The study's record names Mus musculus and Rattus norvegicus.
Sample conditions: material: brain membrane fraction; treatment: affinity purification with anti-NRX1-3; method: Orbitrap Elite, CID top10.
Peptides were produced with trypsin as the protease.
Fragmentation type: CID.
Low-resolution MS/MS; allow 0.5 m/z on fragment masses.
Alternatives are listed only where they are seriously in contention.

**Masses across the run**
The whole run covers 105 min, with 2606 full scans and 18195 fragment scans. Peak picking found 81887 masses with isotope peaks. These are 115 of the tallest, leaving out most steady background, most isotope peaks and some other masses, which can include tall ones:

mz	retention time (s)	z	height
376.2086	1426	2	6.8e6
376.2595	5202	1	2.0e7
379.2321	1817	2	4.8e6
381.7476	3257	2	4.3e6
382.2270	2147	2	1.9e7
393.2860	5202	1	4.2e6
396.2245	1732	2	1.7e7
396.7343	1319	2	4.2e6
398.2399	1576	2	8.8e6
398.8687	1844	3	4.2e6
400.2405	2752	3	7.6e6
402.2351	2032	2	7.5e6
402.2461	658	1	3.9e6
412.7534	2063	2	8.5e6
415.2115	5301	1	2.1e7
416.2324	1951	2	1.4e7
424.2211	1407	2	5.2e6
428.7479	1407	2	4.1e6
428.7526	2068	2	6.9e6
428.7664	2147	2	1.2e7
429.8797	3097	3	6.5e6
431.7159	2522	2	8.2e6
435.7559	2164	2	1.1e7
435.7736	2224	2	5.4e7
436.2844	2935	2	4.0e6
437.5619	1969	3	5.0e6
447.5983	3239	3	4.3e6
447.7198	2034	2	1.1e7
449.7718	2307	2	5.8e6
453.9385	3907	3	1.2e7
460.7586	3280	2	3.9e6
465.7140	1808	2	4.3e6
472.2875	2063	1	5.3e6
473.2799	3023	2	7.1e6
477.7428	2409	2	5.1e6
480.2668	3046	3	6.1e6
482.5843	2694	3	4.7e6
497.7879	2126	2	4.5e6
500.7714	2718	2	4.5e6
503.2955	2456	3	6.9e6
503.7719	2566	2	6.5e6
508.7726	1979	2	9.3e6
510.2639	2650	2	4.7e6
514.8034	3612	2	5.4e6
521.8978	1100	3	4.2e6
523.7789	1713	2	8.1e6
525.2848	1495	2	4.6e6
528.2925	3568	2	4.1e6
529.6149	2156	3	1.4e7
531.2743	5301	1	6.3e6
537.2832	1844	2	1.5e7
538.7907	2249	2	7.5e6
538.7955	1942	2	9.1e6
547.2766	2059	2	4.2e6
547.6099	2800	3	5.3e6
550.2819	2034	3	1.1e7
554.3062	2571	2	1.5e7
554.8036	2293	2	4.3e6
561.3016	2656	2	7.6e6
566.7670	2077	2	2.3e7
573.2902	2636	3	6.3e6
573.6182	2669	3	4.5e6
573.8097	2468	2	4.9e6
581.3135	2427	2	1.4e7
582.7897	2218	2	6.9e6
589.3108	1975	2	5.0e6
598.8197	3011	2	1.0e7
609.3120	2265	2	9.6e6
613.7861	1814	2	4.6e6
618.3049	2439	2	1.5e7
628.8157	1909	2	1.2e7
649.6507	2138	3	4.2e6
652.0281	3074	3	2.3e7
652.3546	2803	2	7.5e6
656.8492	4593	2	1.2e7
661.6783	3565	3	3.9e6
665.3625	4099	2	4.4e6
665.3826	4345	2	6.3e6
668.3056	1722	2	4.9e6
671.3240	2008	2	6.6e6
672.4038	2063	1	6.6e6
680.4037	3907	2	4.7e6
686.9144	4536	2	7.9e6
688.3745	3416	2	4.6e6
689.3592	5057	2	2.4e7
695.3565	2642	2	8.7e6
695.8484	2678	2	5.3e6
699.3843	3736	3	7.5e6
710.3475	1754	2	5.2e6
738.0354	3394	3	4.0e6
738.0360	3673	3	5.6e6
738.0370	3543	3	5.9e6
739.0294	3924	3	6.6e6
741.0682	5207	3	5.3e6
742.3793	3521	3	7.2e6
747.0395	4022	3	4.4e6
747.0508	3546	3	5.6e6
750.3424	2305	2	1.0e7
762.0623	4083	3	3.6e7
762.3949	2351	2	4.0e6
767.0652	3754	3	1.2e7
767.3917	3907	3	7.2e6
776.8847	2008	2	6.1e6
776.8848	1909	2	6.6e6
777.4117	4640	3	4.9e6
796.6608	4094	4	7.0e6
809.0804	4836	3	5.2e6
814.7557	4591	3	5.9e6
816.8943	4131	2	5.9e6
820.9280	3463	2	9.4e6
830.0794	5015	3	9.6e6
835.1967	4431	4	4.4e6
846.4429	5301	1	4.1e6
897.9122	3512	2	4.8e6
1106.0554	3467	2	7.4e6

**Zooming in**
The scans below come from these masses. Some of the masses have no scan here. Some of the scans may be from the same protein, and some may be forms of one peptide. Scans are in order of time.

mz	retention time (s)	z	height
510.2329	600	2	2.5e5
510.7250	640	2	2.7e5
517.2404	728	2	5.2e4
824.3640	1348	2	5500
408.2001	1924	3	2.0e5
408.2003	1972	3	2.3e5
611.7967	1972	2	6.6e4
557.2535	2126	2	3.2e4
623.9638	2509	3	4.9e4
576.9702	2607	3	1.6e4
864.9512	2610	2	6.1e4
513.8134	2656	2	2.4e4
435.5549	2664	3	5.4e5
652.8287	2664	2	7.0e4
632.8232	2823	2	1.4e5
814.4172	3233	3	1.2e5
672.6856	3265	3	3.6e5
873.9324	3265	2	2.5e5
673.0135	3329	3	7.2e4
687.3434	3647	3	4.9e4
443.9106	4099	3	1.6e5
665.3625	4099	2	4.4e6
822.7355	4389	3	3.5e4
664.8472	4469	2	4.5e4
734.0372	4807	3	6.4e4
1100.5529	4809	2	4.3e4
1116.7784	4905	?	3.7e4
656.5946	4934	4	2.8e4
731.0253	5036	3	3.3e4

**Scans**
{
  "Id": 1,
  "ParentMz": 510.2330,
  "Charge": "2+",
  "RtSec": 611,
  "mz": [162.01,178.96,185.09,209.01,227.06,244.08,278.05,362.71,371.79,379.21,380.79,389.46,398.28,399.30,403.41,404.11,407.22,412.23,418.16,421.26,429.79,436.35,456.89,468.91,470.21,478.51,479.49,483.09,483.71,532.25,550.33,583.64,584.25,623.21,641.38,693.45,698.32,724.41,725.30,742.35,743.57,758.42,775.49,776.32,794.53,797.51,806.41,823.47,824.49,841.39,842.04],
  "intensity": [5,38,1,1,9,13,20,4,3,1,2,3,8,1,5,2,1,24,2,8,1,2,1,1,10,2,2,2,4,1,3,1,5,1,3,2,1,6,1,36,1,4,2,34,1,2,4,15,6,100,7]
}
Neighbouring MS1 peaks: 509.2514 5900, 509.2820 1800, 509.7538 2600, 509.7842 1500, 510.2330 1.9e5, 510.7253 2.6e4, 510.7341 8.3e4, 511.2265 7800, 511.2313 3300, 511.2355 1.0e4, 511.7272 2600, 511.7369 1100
Assigned peaks: 178.96 = y(1), 278.05 = y(2), 550.33 = y(5), 776.32 = y(7), 244.08 = b(2), 470.21 = b(4), 584.25 = b(5), 641.38 = b(6), 742.35 = b(7), 841.39 = b(8), 421.26 = b(8)^2, 162.01 = y(1)-NH3, 758.42 = y(7)-H2O, 227.06 = b(2)-NH3, 724.41 = b(7)-H2O, 823.47 = b(8)-H2O, 412.23 = b(8)-H2O^2
Best match: SRPENGTVC(+57.02)
Confidence: 99%
Source protein: Transmembrane protein 178B (Tmem178b, A0A5F8MQ13)

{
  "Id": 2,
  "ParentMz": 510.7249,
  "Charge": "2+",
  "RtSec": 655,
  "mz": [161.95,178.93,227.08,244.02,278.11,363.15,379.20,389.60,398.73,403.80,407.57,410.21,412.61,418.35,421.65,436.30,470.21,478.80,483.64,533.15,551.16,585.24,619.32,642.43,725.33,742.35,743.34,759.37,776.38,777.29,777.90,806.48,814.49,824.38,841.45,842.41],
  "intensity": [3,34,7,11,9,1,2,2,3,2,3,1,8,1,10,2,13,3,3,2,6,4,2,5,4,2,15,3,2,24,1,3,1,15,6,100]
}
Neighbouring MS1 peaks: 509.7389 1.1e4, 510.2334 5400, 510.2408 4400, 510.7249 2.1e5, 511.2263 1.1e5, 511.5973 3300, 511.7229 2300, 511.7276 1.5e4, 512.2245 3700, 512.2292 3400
Compared with scan 1, the neutral mass is about 0.98 Da heavier. Recurring here: that scan's b(2), b(4), b(8)^2, y(1) and y(2).
Assigned peaks: 178.93 = y(1), 278.11 = y(2), 379.20 = y(3), 436.30 = y(4), 551.16 = y(5), 777.29 = y(7), 244.02 = b(2), 470.21 = b(4), 585.24 = b(5), 642.43 = b(6), 743.34 = b(7), 842.41 = b(8), 421.65 = b(8)^2, 533.15 = y(5)-H2O, 759.37 = y(7)-H2O, 227.08 = b(2)-NH3, 725.33 = b(7)-H2O, 824.38 = b(8)-H2O
Best match: SRPEN(+0.98)GTVC(+57.02)
Confidence: 99%
Source protein: Transmembrane protein 178B (Tmem178b, A0A5F8MQ13)

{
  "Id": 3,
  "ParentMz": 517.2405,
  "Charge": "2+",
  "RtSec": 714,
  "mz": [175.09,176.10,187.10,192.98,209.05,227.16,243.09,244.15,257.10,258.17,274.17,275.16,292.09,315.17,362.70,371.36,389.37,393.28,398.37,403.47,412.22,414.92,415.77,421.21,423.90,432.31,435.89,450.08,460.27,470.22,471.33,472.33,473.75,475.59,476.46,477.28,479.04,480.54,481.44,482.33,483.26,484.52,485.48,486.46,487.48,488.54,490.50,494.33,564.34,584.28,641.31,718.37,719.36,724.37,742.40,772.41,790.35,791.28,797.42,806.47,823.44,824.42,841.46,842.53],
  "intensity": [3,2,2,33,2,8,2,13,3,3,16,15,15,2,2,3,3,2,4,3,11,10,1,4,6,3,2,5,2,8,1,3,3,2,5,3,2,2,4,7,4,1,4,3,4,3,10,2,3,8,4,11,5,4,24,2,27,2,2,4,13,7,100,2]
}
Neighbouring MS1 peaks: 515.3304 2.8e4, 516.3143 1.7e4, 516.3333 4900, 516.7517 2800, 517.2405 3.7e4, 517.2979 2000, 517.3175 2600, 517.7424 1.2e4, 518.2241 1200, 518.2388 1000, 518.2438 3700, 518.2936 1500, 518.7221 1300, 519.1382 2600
Against scan 1, this peptide measures about 14.01 Da heavier. The peaks in common include scan 1's b(2), b(4), b(5), b(6), b(7) and b(8). Moved by the same mass: that scan's y(1) to 192.98, y(2) to 292.09, y(5) to 564.34, y(7) to 790.35.
Assigned peaks: 192.98 = y(1), 292.09 = y(2), 564.34 = y(5), 790.35 = y(7), 473.75 = y(8)^2, 244.15 = b(2), 470.22 = b(4), 584.28 = b(5), 641.31 = b(6), 742.40 = b(7), 841.46 = b(8), 175.09 = y(1)-H2O, 274.17 = y(2)-H2O, 227.16 = b(2)-NH3, 724.37 = b(7)-H2O, 823.44 = b(8)-H2O, 412.22 = b(8)-H2O^2, 471.33 = b(4) isotope, 791.28 = y(7) isotope, 842.53 = b(8) isotope
Best match: SRPENGTVC(+71.04)
Confidence: 90%
Source protein: Transmembrane protein 178B (Tmem178b, A0A5F8MQ13)

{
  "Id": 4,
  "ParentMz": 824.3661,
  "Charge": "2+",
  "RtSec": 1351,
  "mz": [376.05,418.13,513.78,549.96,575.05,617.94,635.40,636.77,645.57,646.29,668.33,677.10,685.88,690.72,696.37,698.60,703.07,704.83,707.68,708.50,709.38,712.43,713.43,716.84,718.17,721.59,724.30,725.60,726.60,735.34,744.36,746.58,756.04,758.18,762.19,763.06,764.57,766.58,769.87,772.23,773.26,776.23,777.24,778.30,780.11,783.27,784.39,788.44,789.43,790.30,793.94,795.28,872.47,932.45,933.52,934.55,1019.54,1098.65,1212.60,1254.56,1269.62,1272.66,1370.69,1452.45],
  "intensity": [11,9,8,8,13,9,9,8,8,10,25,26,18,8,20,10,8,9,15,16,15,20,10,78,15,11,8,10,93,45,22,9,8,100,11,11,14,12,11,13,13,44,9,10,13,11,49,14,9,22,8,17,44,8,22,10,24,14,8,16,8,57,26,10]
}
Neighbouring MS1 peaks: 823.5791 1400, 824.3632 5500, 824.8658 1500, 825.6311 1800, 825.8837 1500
Relative to scan 1, this peptide measures about 628.27 Da heavier. Recurring here: scan 1's y(7). Shifted by that mass: scan 1's b(2) to 872.47 (b(7) here), b(4) to 1098.65 (b(9) here), b(5) to 1212.60 (b(10) here), b(6) to 1269.62 (b(11) here), b(7) to 1370.69 (b(12) here).
Assigned peaks: 776.23 = y(7), 932.45 = y(8), 1019.54 = y(9), 1272.66 = y(11), 716.84 = y(12)^2, 376.05 = b(3), 872.47 = b(7), 1098.65 = b(9), 549.96 = b(9)^2, 1212.60 = b(10), 1269.62 = b(11), 1370.69 = b(12), 685.88 = b(12)^2, 735.34 = b(13)^2, 777.24 = y(7) isotope
Best match: TNC(+57.02)PK(+27.99)SRPENGTVC(+57.02)
Confidence: 85%
Source protein: Transmembrane protein 178B (Tmem178b, A0A5F8MQ13)

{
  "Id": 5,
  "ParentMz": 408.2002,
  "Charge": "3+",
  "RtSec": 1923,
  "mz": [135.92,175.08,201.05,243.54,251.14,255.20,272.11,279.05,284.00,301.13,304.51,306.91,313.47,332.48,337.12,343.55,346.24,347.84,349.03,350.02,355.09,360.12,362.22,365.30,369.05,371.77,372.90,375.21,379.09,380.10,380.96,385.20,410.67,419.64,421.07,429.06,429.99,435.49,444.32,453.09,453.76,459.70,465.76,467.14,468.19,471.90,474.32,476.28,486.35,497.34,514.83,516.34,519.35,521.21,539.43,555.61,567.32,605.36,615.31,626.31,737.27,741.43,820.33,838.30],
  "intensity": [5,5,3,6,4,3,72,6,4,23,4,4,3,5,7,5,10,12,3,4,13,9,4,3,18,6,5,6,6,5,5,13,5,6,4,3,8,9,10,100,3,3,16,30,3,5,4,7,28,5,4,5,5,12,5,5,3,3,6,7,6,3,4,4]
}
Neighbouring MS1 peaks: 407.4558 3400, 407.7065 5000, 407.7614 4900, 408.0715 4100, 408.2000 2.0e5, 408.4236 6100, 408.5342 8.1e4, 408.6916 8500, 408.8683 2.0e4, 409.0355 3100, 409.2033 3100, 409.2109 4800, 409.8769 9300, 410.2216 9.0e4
Assigned peaks: 175.08 = y(1), 272.11 = y(2), 385.20 = y(3), 486.35 = y(4), 301.13 = b(2), 737.27 = b(6), 369.05 = b(6)^2, 838.30 = b(7), 419.64 = b(7)^2, 476.28 = b(8)^2, 521.21 = y(9)-H2O^2, 360.12 = b(6)-H2O^2, 820.33 = b(7)-H2O, 467.14 = b(8)-H2O^2
Best match: YHYS(+27.99)SATIPR
Confidence: 40%
Also possible: YHYSS(+27.99)ATIPR (prob. 40%); (+27.99)-YHYSSATIPR (prob. 5%)
The fragments leave the site open.
Source protein: Transmembrane protein 178B (Tmem178b, A0A5F8MQ13)

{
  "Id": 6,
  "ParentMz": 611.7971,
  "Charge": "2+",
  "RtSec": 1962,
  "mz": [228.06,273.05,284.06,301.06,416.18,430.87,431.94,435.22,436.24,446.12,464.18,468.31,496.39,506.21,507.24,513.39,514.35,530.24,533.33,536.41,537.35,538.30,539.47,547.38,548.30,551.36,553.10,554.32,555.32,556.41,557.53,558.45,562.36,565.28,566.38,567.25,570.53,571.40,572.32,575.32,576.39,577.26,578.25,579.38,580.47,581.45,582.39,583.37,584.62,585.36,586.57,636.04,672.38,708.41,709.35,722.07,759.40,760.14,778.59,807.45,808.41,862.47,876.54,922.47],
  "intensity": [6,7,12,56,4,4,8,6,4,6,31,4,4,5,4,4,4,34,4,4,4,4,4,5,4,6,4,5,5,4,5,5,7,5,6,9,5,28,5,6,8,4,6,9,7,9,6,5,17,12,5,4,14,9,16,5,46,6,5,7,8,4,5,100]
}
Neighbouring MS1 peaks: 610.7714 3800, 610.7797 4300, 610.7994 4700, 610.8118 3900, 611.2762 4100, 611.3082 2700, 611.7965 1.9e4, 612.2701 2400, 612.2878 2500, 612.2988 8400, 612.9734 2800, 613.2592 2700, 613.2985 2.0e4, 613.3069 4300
Assigned peaks: 514.35 = y(4), 585.36 = y(5), 672.38 = y(6), 759.40 = y(7), 922.47 = y(8), 530.24 = y(9)^2, 301.06 = b(2), 464.18 = b(3), 551.36 = b(4), 709.35 = b(6), 496.39 = y(4)-H2O, 567.25 = y(5)-H2O, 446.12 = b(3)-H2O, 273.05 = a(2)
Best match: YHYSSAT(+27.99)IPR
Confidence: 85%
Source protein: Transmembrane protein 178B (Tmem178b, A0A5F8MQ13)

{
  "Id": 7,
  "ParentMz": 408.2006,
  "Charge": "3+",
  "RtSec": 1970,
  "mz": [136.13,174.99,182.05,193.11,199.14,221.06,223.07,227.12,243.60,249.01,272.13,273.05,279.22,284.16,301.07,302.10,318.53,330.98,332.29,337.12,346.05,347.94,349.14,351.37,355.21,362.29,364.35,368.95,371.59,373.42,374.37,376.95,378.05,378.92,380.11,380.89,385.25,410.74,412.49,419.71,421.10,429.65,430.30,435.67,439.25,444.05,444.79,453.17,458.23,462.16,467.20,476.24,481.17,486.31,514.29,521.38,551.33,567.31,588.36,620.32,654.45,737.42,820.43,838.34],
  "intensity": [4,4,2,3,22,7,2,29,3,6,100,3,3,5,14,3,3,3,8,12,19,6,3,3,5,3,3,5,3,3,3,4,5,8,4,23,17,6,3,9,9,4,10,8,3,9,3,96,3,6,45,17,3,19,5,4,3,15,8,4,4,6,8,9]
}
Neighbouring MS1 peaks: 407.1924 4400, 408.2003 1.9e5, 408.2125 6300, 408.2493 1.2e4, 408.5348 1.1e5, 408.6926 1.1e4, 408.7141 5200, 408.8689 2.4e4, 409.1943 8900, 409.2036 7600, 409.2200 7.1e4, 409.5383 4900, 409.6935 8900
Assigned peaks: 272.13 = y(2), 385.25 = y(3), 486.31 = y(4), 279.22 = y(5)^2, 337.12 = y(6)^2, 301.07 = b(2), 551.33 = b(4), 737.42 = b(6), 838.34 = b(7), 419.71 = b(7)^2, 476.24 = b(8)^2, 467.20 = b(8)-H2O^2, 453.17 = y(8)-NH3^2 or y(8)-H2O^2
Best match: YHYSS(+27.99)ATIPR
Confidence: 75%
Also possible: YHYS(+27.99)SATIPR (prob. 10%)
The fragments leave the site open.
Source protein: Transmembrane protein 178B (Tmem178b, A0A5F8MQ13)

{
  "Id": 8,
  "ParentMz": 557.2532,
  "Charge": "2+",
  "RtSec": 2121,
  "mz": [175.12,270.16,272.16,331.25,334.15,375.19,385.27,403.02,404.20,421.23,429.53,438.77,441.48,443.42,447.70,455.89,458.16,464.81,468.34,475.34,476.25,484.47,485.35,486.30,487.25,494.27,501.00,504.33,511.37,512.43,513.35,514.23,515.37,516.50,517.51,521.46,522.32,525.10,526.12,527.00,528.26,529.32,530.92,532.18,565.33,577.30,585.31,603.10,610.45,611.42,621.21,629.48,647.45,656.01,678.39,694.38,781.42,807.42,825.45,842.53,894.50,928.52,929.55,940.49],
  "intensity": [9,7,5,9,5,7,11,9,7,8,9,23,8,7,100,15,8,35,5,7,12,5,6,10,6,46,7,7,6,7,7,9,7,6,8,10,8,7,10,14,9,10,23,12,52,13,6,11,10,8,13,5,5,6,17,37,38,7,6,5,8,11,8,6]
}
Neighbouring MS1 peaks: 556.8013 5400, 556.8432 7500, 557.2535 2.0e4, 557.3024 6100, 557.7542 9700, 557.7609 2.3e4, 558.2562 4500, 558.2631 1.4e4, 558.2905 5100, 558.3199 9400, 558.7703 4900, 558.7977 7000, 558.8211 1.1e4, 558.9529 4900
Assigned peaks: none
Best match: no reliable match

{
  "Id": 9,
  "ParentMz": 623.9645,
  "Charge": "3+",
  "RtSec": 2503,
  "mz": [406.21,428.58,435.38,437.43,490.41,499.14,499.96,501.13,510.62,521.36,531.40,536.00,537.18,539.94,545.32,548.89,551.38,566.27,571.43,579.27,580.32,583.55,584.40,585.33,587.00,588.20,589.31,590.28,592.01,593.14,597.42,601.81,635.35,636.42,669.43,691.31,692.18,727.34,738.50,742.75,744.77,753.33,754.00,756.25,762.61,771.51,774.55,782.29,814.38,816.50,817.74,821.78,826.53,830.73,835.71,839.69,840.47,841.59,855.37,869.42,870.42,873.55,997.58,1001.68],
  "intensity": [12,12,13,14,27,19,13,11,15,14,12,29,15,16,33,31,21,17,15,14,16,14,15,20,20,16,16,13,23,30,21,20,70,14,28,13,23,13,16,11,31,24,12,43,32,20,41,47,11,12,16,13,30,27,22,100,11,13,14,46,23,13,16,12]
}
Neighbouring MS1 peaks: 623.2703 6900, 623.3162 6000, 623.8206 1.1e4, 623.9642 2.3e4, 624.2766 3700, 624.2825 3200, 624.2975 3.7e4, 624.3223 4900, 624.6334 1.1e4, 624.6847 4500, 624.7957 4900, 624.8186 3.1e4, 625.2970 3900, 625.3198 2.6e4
Assigned peaks: 521.36 = y(4), 635.35 = y(5), 782.29 = y(6), 869.42 = y(7), 997.58 = y(8), 548.89 = y(9)^2, 771.51 = y(14)^2, 835.71 = y(15)^2, 774.55 = b(8), 873.55 = b(9), 437.43 = b(9)^2, 1001.68 = b(10), 839.69 = b(16)^2, 636.42 = y(5) isotope, 870.42 = y(7) isotope
Best match: VTQGTTSVVQSFNRGDC(+71.04)
Confidence: 75%

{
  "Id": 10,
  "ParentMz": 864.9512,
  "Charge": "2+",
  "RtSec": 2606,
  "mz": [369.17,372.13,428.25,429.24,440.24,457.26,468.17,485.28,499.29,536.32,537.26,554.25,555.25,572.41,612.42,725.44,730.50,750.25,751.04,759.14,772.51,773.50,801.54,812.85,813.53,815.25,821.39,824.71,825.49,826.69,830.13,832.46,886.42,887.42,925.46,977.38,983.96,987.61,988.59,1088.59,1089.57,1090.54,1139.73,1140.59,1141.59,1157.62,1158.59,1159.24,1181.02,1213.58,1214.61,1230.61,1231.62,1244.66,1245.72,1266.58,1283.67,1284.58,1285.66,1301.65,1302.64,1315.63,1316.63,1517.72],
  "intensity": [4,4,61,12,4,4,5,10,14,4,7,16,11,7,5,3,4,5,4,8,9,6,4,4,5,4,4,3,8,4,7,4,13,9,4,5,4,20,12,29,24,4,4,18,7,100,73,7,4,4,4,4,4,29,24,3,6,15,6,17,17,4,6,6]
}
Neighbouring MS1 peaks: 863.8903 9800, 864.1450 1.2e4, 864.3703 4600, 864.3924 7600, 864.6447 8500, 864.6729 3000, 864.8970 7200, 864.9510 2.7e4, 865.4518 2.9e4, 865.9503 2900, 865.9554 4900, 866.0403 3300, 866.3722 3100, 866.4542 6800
Assigned peaks: 428.25 = y(4), 499.29 = y(5), 612.42 = y(6), 772.51 = y(7), 886.42 = y(8), 987.61 = y(9), 1088.59 = y(10), 1157.62 = y(11), 1244.66 = y(12), 1315.63 = y(13), 759.14 = y(15)^2, 485.28 = b(5), 572.41 = b(6), 1230.61 = b(12), 1301.65 = b(13), 1139.73 = y(11)-H2O, 1140.59 = y(11)-NH3, 468.17 = b(5)-NH3, 554.25 = b(6)-H2O, 725.44 = b(8)-NH3, 825.49 = b(9)-H2O, 1213.58 = b(12)-NH3, 1283.67 = b(13)-H2O, 1284.58 = b(13)-NH3, 457.26 = a(5), 429.24 = y(4) isotope, 887.42 = y(8) isotope, 988.59 = y(9) isotope, 1089.57 = y(10) isotope, 1141.59 = y(11)-NH3 isotope, 1158.59 = y(11) isotope, 1231.62 = b(12) isotope, 1245.72 = y(12) isotope, 1285.66 = b(13)-NH3 isotope, 1302.64 = b(13) isotope
Best match: IVSNASS(-18.01)TTNC(+57.02)LAPLAK
Confidence: 85%
Source protein: glyceraldehyde-3-phosphate dehydrogenase (phosphorylating) (A0ABK0L5J2, Rattus norvegicus)

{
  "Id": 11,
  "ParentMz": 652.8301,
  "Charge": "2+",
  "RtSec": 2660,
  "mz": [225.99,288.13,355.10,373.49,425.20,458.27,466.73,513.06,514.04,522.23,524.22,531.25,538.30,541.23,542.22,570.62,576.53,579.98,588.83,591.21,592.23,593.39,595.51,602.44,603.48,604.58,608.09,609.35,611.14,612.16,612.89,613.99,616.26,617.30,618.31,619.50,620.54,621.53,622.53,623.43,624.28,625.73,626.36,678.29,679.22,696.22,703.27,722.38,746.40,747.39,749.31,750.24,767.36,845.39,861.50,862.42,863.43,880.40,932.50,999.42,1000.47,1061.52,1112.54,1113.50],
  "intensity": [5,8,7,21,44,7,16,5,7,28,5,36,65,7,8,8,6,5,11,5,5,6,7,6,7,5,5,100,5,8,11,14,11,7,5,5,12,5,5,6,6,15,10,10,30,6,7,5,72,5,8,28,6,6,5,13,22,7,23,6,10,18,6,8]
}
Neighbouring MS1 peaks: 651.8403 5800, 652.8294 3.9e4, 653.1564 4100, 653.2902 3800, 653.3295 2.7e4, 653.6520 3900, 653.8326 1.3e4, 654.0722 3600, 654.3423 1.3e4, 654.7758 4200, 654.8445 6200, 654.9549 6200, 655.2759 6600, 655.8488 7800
Assigned peaks: 288.13 = y(2), 425.20 = y(3), 538.30 = y(4), 609.35 = y(5), 746.40 = y(6), 932.50 = y(7), 466.73 = y(7)^2, 1061.52 = y(8), 531.25 = y(8)^2, 588.83 = y(9)^2, 696.22 = b(5), 767.36 = b(6), 880.40 = b(7), 592.23 = y(5)-NH3, 522.23 = y(8)-H2O^2, 225.99 = b(2)-H2O, 355.10 = b(3)-H2O, 541.23 = b(4)-H2O, 542.22 = b(4)-NH3, 678.29 = b(5)-H2O, 679.22 = b(5)-NH3, 749.31 = b(6)-H2O, 750.24 = b(6)-NH3, 862.42 = b(7)-H2O, 999.42 = b(8)-H2O, 1000.47 = b(8)-NH3, 1112.54 = b(9)-H2O, 1113.50 = b(9)-NH3, 747.39 = y(6) isotope
Best match: QDEWHALHLR
Confidence: 99%
Source protein: Transmembrane protein 178B (Tmem178b, A0A5F8MQ13)

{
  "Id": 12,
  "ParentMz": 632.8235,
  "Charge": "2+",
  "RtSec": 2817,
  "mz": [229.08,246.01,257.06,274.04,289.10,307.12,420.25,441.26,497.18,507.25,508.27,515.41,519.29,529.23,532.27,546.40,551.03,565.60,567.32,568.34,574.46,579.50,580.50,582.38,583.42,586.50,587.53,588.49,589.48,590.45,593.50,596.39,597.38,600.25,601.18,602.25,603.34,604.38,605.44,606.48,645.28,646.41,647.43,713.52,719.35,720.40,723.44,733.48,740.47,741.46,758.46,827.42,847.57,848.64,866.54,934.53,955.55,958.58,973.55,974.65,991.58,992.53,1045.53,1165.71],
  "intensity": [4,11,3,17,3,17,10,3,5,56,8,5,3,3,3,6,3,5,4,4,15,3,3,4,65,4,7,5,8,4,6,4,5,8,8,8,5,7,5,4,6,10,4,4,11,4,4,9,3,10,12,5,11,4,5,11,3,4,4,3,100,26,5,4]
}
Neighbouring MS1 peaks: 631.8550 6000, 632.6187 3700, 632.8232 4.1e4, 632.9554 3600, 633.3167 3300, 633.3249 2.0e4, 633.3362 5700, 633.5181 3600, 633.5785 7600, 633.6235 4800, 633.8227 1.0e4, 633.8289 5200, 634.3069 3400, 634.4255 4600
Assigned peaks: 420.25 = y(4), 507.25 = y(5), 934.53 = y(9), 991.58 = y(10), 274.04 = b(2), 600.25 = b(5), 758.46 = b(7), 973.55 = y(10)-H2O, 582.38 = b(5)-H2O, 583.42 = b(5)-NH3, 740.47 = b(7)-H2O, 741.46 = b(7)-NH3, 827.42 = b(8)-H2O, 246.01 = a(2), 508.27 = y(5) isotope, 974.65 = y(10)-H2O isotope, 992.53 = y(10) isotope
Best match: WSGLRASSASSR
Confidence: 75%
Source protein: Platelet-derived growth factor subunit A (Pdgfa, A0ABK0LYF3, Rattus norvegicus), if the peptide is right

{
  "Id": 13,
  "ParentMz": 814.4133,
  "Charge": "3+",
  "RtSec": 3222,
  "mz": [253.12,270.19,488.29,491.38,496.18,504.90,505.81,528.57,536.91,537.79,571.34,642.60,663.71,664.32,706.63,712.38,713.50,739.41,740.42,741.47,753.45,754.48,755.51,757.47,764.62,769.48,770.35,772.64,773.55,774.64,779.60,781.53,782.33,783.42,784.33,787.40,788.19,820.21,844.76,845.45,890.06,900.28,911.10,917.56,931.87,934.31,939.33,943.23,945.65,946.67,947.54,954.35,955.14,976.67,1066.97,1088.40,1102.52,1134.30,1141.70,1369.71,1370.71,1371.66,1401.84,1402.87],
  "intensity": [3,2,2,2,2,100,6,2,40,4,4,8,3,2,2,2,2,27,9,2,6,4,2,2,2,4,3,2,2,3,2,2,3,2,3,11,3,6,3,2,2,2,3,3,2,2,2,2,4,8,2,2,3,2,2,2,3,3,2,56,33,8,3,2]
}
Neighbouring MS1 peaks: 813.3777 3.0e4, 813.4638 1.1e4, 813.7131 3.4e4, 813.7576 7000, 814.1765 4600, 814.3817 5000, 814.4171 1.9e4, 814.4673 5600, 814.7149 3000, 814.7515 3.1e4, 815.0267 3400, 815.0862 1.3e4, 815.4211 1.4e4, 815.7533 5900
Assigned peaks: none
Best match: unidentified

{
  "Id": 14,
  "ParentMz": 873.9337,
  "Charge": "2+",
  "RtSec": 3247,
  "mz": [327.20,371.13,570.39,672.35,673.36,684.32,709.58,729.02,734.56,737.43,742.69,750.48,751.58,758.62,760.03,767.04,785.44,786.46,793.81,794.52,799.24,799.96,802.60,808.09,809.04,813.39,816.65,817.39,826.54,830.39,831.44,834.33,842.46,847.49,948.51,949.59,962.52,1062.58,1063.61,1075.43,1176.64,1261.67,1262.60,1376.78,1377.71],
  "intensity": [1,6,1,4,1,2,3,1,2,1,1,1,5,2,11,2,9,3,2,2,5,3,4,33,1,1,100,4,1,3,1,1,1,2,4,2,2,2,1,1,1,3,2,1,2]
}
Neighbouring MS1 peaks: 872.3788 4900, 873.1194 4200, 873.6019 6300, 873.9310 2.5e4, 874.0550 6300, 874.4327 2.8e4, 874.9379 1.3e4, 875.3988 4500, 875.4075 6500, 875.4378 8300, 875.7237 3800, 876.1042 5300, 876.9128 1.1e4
Assigned peaks: 799.24 = y(7), 371.13 = b(3), 672.35 = b(6), 785.44 = b(7), 948.51 = b(8), 1062.58 = b(9), 760.03 = b(13)^2, 816.65 = b(14)^2, 1261.67 = y(11)-H2O, 673.36 = b(6) isotope, 786.46 = b(7) isotope, 949.59 = b(8) isotope, 1063.61 = b(9) isotope
Best match: RVDPGFIYNNNNNLP
Confidence: 99%
Source protein: Transmembrane protein 178B (Tmem178b, A0A5F8MQ13)

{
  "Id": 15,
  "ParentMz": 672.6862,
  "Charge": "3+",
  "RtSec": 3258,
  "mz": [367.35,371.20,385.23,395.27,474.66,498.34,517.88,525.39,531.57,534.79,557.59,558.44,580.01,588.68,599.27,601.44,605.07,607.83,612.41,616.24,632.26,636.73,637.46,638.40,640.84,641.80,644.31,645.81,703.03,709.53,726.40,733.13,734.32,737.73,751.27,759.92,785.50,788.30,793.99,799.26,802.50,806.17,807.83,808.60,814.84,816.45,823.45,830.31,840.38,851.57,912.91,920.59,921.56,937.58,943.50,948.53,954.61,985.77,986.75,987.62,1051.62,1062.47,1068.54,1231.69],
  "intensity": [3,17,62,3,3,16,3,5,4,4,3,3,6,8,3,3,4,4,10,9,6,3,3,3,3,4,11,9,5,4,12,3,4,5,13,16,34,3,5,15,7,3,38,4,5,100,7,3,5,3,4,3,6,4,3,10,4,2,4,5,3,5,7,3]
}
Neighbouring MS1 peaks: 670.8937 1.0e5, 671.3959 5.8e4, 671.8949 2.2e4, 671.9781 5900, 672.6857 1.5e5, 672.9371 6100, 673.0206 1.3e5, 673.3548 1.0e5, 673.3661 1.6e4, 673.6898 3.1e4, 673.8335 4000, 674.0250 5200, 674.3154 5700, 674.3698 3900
Against scan 14, this peptide measures about 269.18 Da heavier. The two peak together, so the shorter may have broken off the longer in the ion source. The peaks in common include scan 14's b(3), b(7), b(8), b(9), b(13)^2 and b(14)^2. Shifted by that mass: scan 14's y(7) to 1068.54 (y(9) here).
Assigned peaks: 385.23 = y(3), 498.34 = y(4), 612.41 = y(5), 726.40 = y(6), 840.38 = y(7), 954.61 = y(8), 1068.54 = y(9), 534.79 = y(9)^2, 1231.69 = y(10), 616.24 = y(10)^2, 371.20 = b(3), 525.39 = b(5), 785.50 = b(7), 948.53 = b(8), 1062.47 = b(9), 645.81 = b(11)^2, 703.03 = b(12)^2, 759.92 = b(13)^2, 816.45 = b(14)^2, 644.31 = a(6), 751.27 = b(13)-H2O^2 or b(13)-NH3^2, 807.83 = b(14)-H2O^2 or b(14)-NH3^2
Best match: RVDPGFIYNNNNNLPLR
Confidence: 99%
Source protein: Transmembrane protein 178B (Tmem178b, A0A5F8MQ13)

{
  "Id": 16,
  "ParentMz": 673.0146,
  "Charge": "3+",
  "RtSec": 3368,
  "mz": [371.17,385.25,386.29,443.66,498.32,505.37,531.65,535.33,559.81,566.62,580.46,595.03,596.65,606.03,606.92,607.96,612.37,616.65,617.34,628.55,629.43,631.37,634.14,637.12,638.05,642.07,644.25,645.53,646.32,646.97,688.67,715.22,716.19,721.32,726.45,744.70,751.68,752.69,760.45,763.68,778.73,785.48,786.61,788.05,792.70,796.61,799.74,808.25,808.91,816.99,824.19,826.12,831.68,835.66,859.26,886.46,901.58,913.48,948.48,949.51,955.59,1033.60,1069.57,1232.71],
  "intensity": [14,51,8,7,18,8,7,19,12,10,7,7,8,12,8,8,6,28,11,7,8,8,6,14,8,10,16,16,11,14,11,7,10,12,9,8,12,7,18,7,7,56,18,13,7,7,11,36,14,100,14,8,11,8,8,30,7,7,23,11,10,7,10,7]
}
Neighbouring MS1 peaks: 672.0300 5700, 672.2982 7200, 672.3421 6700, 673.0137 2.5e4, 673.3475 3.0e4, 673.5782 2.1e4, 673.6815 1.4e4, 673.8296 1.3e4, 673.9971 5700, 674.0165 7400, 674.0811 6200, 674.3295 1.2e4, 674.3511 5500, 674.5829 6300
Against scan 15, this peptide measures about 0.99 Da heavier. The peaks in common include scan 15's b(3), b(7), b(8), y(3), y(4), y(5), y(6) and y(10)^2.
Assigned peaks: 385.25 = y(3), 498.32 = y(4), 612.37 = y(5), 726.45 = y(6), 955.59 = y(8), 1069.57 = y(9), 535.33 = y(9)^2, 1232.71 = y(10), 616.65 = y(10)^2, 824.19 = y(14)^2, 371.17 = b(3), 785.48 = b(7), 948.48 = b(8), 760.45 = b(13)^2, 816.99 = b(14)^2, 808.25 = b(14)-H2O^2 or b(14)-NH3^2, 386.29 = y(3) isotope, 786.61 = b(7) isotope, 949.51 = b(8) isotope
Best match: RVDPGFIYNN(+0.98)NNNLPLR
Confidence: 55%
Also possible: RVDPGFIYNNN(+0.98)NNLPLR (prob. 40%)
The fragments leave the site open.
Source protein: Transmembrane protein 178B (Tmem178b, A0A5F8MQ13)

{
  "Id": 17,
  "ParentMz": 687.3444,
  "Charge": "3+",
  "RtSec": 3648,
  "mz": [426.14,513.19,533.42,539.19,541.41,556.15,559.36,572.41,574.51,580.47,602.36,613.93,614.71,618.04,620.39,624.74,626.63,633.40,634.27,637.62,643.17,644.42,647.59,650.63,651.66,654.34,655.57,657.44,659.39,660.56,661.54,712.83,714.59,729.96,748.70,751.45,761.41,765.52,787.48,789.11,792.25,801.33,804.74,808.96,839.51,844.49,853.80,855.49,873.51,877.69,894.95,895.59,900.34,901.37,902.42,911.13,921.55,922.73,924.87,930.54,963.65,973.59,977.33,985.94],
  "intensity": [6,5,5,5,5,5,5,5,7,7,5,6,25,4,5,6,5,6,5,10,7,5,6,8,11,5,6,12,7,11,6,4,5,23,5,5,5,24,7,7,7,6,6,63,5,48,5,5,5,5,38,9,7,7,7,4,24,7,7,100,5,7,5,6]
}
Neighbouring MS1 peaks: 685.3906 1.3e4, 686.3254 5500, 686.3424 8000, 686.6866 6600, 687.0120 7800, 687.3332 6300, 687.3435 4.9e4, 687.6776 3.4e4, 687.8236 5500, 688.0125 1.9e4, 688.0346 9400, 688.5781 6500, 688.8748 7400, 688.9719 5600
Assigned peaks: 787.48 = y(6), 902.42 = y(7), 973.59 = y(8), 729.96 = y(13)^2, 765.52 = y(14)^2, 808.96 = y(15)^2, 844.49 = y(16)^2, 894.95 = y(17)^2, 930.54 = y(18)^2, 602.36 = b(7), 901.37 = b(10), 657.44 = y(5)-NH3, 921.55 = y(18)-H2O^2, 614.71 = y(18)-H2O^3, 637.62 = b(14)^2 or y(11)^2
Best match: AEATASALADADADLEERLK
Confidence: 99%
Source protein: Charged multivesicular body protein 2a (Chmp2a, Q9DB34)

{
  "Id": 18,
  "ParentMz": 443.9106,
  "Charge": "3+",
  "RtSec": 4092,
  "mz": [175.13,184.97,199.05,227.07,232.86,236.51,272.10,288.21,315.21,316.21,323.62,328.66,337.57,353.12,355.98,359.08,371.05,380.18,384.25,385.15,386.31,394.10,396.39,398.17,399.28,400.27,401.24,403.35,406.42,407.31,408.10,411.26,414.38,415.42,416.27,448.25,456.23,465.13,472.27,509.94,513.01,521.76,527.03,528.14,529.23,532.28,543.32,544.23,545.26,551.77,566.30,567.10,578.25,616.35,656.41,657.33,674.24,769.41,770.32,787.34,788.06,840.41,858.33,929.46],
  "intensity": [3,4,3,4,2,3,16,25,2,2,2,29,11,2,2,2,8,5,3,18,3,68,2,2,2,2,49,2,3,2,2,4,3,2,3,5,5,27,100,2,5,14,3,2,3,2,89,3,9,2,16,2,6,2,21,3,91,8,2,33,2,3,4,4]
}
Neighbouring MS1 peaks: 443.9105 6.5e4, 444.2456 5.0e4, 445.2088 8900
Assigned peaks: 175.13 = y(1), 288.21 = y(2), 401.24 = y(3), 472.27 = y(4), 543.32 = y(5), 272.10 = y(5)^2, 656.41 = y(6), 448.25 = b(4), 545.26 = b(5), 674.24 = b(6), 337.57 = b(6)^2, 787.34 = b(7), 394.10 = b(7)^2, 858.33 = b(8), 929.46 = b(9), 465.13 = b(9)^2, 521.76 = b(10)^2, 578.25 = b(11)^2, 315.21 = b(3)-H2O, 769.41 = b(7)-H2O, 385.15 = b(7)-H2O^2, 456.23 = b(9)-H2O^2, 328.66 = y(6)^2 or b(6)-H2O^2, 544.23 = y(5) isotope, 657.33 = y(6) isotope
Best match: QGFDPEIAALIR
Confidence: 99%
Source protein: Transmembrane protein 178B (Tmem178b, A0A5F8MQ13)

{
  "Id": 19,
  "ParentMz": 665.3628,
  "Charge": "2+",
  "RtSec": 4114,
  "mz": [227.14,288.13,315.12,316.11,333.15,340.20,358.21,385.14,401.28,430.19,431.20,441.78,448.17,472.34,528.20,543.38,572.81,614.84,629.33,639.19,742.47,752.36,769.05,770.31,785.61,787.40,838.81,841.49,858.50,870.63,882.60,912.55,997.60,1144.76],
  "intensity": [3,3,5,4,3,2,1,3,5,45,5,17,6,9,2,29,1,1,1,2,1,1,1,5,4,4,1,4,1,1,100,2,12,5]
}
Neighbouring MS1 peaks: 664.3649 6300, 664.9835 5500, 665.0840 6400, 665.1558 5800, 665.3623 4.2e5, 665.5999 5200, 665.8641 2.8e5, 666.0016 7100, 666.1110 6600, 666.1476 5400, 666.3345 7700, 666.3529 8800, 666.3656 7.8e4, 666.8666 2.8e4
The same neutral mass as scan 18, at another charge and at about the same time. Shared peaks include scan 18's b(4), b(7), b(8), y(2), y(3), y(4) and y(5).
Assigned peaks: 288.13 = y(2), 401.28 = y(3), 472.34 = y(4), 543.38 = y(5), 785.61 = y(7), 882.60 = y(8), 441.78 = y(8)^2, 997.60 = y(9), 1144.76 = y(10), 333.15 = b(3), 448.17 = b(4), 787.40 = b(7), 858.50 = b(8), 315.12 = b(3)-H2O, 430.19 = b(4)-H2O, 528.20 = b(5)-NH3, 770.31 = b(7)-NH3, 841.49 = b(8)-NH3, 912.55 = b(9)-NH3
Best match: QGFDPEIAALIR
Confidence: 99%
Source protein: Transmembrane protein 178B (Tmem178b, A0A5F8MQ13)

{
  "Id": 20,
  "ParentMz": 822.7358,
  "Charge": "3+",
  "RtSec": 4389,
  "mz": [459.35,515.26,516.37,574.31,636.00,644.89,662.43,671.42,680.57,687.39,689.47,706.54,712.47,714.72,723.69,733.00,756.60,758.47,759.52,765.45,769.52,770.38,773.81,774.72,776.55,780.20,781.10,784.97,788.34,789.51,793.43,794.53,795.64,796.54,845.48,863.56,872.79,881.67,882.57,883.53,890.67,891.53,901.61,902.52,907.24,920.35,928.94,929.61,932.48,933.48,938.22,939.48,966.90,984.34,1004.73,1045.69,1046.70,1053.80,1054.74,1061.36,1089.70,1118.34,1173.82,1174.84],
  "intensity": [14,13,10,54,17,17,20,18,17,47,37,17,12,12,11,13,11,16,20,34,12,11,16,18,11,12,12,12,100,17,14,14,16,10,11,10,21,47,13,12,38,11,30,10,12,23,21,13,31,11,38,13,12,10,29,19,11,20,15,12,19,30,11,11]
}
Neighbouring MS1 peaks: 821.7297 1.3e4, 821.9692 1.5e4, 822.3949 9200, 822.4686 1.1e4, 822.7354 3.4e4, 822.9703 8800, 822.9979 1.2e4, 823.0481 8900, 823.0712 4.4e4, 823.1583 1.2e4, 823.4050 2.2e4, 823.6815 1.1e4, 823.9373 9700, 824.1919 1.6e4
Assigned peaks: 459.35 = y(4), 574.31 = y(5), 687.39 = y(6), 788.34 = y(7), 901.61 = y(8), 1089.70 = y(10), 689.47 = b(13)^2, 733.00 = b(14)^2, 890.67 = b(17)^2, 1004.73 = b(19)^2, 1118.34 = b(21)^2, 881.67 = b(17)-H2O^2, 938.22 = b(18)-H2O^2, 789.51 = y(7) isotope, 902.52 = y(8) isotope
Best match: NHEGGLSTSEFFASTLTLDNLGR
Confidence: 99%
Source protein: Solute carrier organic anion transporter family member 3A1 (Slco3a1, Q8R3L5)

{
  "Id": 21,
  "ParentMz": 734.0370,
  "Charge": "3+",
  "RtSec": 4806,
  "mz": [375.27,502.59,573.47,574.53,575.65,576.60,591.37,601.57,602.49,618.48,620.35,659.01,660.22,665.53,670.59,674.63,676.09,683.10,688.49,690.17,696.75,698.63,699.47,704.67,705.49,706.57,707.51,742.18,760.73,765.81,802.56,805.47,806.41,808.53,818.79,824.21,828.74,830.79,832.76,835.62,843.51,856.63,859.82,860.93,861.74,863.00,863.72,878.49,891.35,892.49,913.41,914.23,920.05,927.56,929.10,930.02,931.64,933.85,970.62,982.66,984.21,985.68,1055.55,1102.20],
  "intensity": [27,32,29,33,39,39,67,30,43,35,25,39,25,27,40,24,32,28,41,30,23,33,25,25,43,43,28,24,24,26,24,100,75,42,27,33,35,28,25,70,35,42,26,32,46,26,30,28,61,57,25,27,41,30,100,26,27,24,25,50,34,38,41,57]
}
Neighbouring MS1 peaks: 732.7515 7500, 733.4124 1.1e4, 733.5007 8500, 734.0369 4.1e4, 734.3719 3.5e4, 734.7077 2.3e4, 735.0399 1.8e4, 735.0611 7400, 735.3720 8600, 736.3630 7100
Assigned peaks: 574.53 = y(5), 835.62 = y(7), 982.66 = y(8), 573.47 = y(9)^2, 805.47 = y(13)^2, 970.62 = y(16)^2, 591.37 = b(5), 688.49 = b(6), 1055.55 = b(9), 927.56 = b(15)^2, 984.21 = b(16)^2, 674.63 = b(11)-H2O^2
Best match: FIC(+57.02)AVPGFYYFNFQVISK
Confidence: 90%
Source protein: Complement C1q subcomponent subunit A (C1qa, P98086)

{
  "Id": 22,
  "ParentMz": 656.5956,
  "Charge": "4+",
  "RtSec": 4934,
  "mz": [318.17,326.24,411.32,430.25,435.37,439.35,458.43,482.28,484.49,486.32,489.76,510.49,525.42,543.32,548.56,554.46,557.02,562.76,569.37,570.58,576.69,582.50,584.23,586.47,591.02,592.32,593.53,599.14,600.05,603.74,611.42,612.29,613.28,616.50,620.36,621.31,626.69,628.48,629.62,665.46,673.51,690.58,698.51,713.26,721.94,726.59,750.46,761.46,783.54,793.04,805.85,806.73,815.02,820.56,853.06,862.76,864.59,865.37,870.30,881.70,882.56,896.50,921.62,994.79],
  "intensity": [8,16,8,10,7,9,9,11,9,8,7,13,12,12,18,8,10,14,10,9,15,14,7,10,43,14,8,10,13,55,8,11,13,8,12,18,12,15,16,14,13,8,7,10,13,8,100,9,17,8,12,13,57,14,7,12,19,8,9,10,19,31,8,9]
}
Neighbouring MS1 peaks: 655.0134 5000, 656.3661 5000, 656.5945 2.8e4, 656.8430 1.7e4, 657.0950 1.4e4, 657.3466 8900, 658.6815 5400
Assigned peaks: 548.56 = y(5), 435.37 = y(8)^2, 600.05 = y(11)^2, 665.46 = y(12)^2, 721.94 = y(13)^2, 815.02 = y(15)^2, 864.59 = y(16)^2, 726.59 = b(6), 783.54 = b(7), 896.50 = b(8), 698.51 = a(6), 750.46 = y(14)^2 or b(21)^3
Best match: VIHDNFGIVEGLMT(+27.99)TVHAITATQK
Confidence: 15%
Also possible: VIHDNFGIVEGLMTT(+27.99)VHAITATQK (prob. 15%)
The fragments leave the site open.
Source protein: Glyceraldehyde-3-phosphate dehydrogenase (Gapdh, P16858), if the peptide is right

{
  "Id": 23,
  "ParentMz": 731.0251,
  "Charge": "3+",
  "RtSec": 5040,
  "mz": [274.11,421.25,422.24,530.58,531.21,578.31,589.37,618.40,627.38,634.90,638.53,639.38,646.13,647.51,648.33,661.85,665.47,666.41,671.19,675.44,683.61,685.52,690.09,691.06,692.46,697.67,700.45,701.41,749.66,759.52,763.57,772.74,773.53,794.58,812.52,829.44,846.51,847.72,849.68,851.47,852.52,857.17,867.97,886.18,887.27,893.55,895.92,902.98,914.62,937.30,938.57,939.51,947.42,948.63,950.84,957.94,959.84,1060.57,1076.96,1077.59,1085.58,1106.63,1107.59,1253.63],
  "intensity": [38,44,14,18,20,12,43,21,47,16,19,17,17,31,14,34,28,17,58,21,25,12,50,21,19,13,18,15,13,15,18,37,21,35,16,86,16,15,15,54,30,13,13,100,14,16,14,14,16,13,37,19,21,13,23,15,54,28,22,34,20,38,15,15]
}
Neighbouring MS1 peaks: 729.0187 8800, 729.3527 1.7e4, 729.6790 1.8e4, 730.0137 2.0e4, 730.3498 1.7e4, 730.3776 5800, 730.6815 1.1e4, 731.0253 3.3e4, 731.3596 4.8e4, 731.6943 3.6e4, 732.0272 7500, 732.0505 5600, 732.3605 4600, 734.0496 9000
Assigned peaks: 274.11 = y(3), 421.25 = y(4), 647.51 = y(6), 794.58 = y(7), 851.47 = y(8), 938.57 = y(9), 1085.58 = y(10), 692.46 = b(6), 763.57 = b(7), 1106.63 = b(10), 1253.63 = b(11), 627.38 = b(11)^2, 671.19 = b(12)^2, 772.74 = b(14)^2, 829.44 = b(15)^2, 886.18 = b(16)^2, 959.84 = b(17)^2, 675.44 = b(6)-NH3, 618.40 = b(11)-H2O^2, 661.85 = b(12)-H2O^2, 422.24 = y(4) isotope, 648.33 = y(6) isotope, 852.52 = y(8) isotope, 939.51 = y(9) isotope, 1107.59 = b(10) isotope
Best match: IYQGTEADS(+27.99)IFSGFLIFPSA
Confidence: 30%
Source protein: Complement C1q subcomponent subunit A (C1qa, P98086), if the peptide is right

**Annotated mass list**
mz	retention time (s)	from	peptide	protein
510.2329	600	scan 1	SRPENGTVC(+57.02)	Tmem178b
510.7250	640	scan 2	SRPEN(+0.98)GTVC(+57.02)	Tmem178b
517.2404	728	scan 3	SRPENGTVC(+71.04)	Tmem178b
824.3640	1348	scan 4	TNC(+57.02)PK(+27.99)SRPENGTVC(+57.02)	Tmem178b
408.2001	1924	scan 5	YHYS(+27.99)SATIPR (site uncertain)	Tmem178b
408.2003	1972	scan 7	YHYSS(+27.99)ATIPR (site uncertain)	Tmem178b
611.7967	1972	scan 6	YHYSSAT(+27.99)IPR	Tmem178b
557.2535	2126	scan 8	not assigned	-
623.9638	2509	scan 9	VTQGTTSVVQSFNRGDC(+71.04) (uncertain)	-
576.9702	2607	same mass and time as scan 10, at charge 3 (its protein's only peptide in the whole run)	IVSNASS(-18.01)TTNC(+57.02)LAPLAK	glyceraldehyde-3-phosphate dehydrogenase (phosphorylating) (A0ABK0L5J2) (rests on one peptide)
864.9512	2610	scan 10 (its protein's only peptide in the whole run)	IVSNASS(-18.01)TTNC(+57.02)LAPLAK	glyceraldehyde-3-phosphate dehydrogenase (phosphorylating) (A0ABK0L5J2) (rests on one peptide)
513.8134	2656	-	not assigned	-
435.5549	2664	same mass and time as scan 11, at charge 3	QDEWHALHLR	Tmem178b
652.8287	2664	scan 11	QDEWHALHLR	Tmem178b
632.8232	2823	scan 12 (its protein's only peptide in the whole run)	WSGLRASSASSR (uncertain)	Pdgfa, if the peptide is right (rests on one peptide)
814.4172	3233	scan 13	not assigned	-
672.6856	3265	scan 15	RVDPGFIYNNNNNLPLR	Tmem178b
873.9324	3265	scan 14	RVDPGFIYNNNNNLP	Tmem178b
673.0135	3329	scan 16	RVDPGFIYNN(+0.98)NNNLPLR (site uncertain)	Tmem178b
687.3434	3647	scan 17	AEATASALADADADLEERLK	Chmp2a
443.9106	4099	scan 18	QGFDPEIAALIR	Tmem178b
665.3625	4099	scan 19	QGFDPEIAALIR	Tmem178b
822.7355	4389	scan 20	NHEGGLSTSEFFASTLTLDNLGR	Slco3a1
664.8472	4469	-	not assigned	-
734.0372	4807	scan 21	FIC(+57.02)AVPGFYYFNFQVISK	C1qa
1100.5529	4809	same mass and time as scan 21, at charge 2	FIC(+57.02)AVPGFYYFNFQVISK	C1qa
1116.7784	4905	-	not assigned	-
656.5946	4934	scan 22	VIHDNFGIVEGLMT(+27.99)TVHAITATQK (only a guess)	Gapdh, if the peptide is right
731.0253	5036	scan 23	IYQGTEADS(+27.99)IFSGFLIFPSA (only a guess)	C1qa, if the peptide is right

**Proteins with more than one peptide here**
- Scans 1, 2, 3, 4, 5, 6, 7, 11, 14, 15, 16, 18 and 19: 7 peptides of Transmembrane protein 178B (Tmem178b, A0A5F8MQ13). These scans cover residues 50-66, 115-126, 138-147, 159-168 and 281-294 of its 294 residues.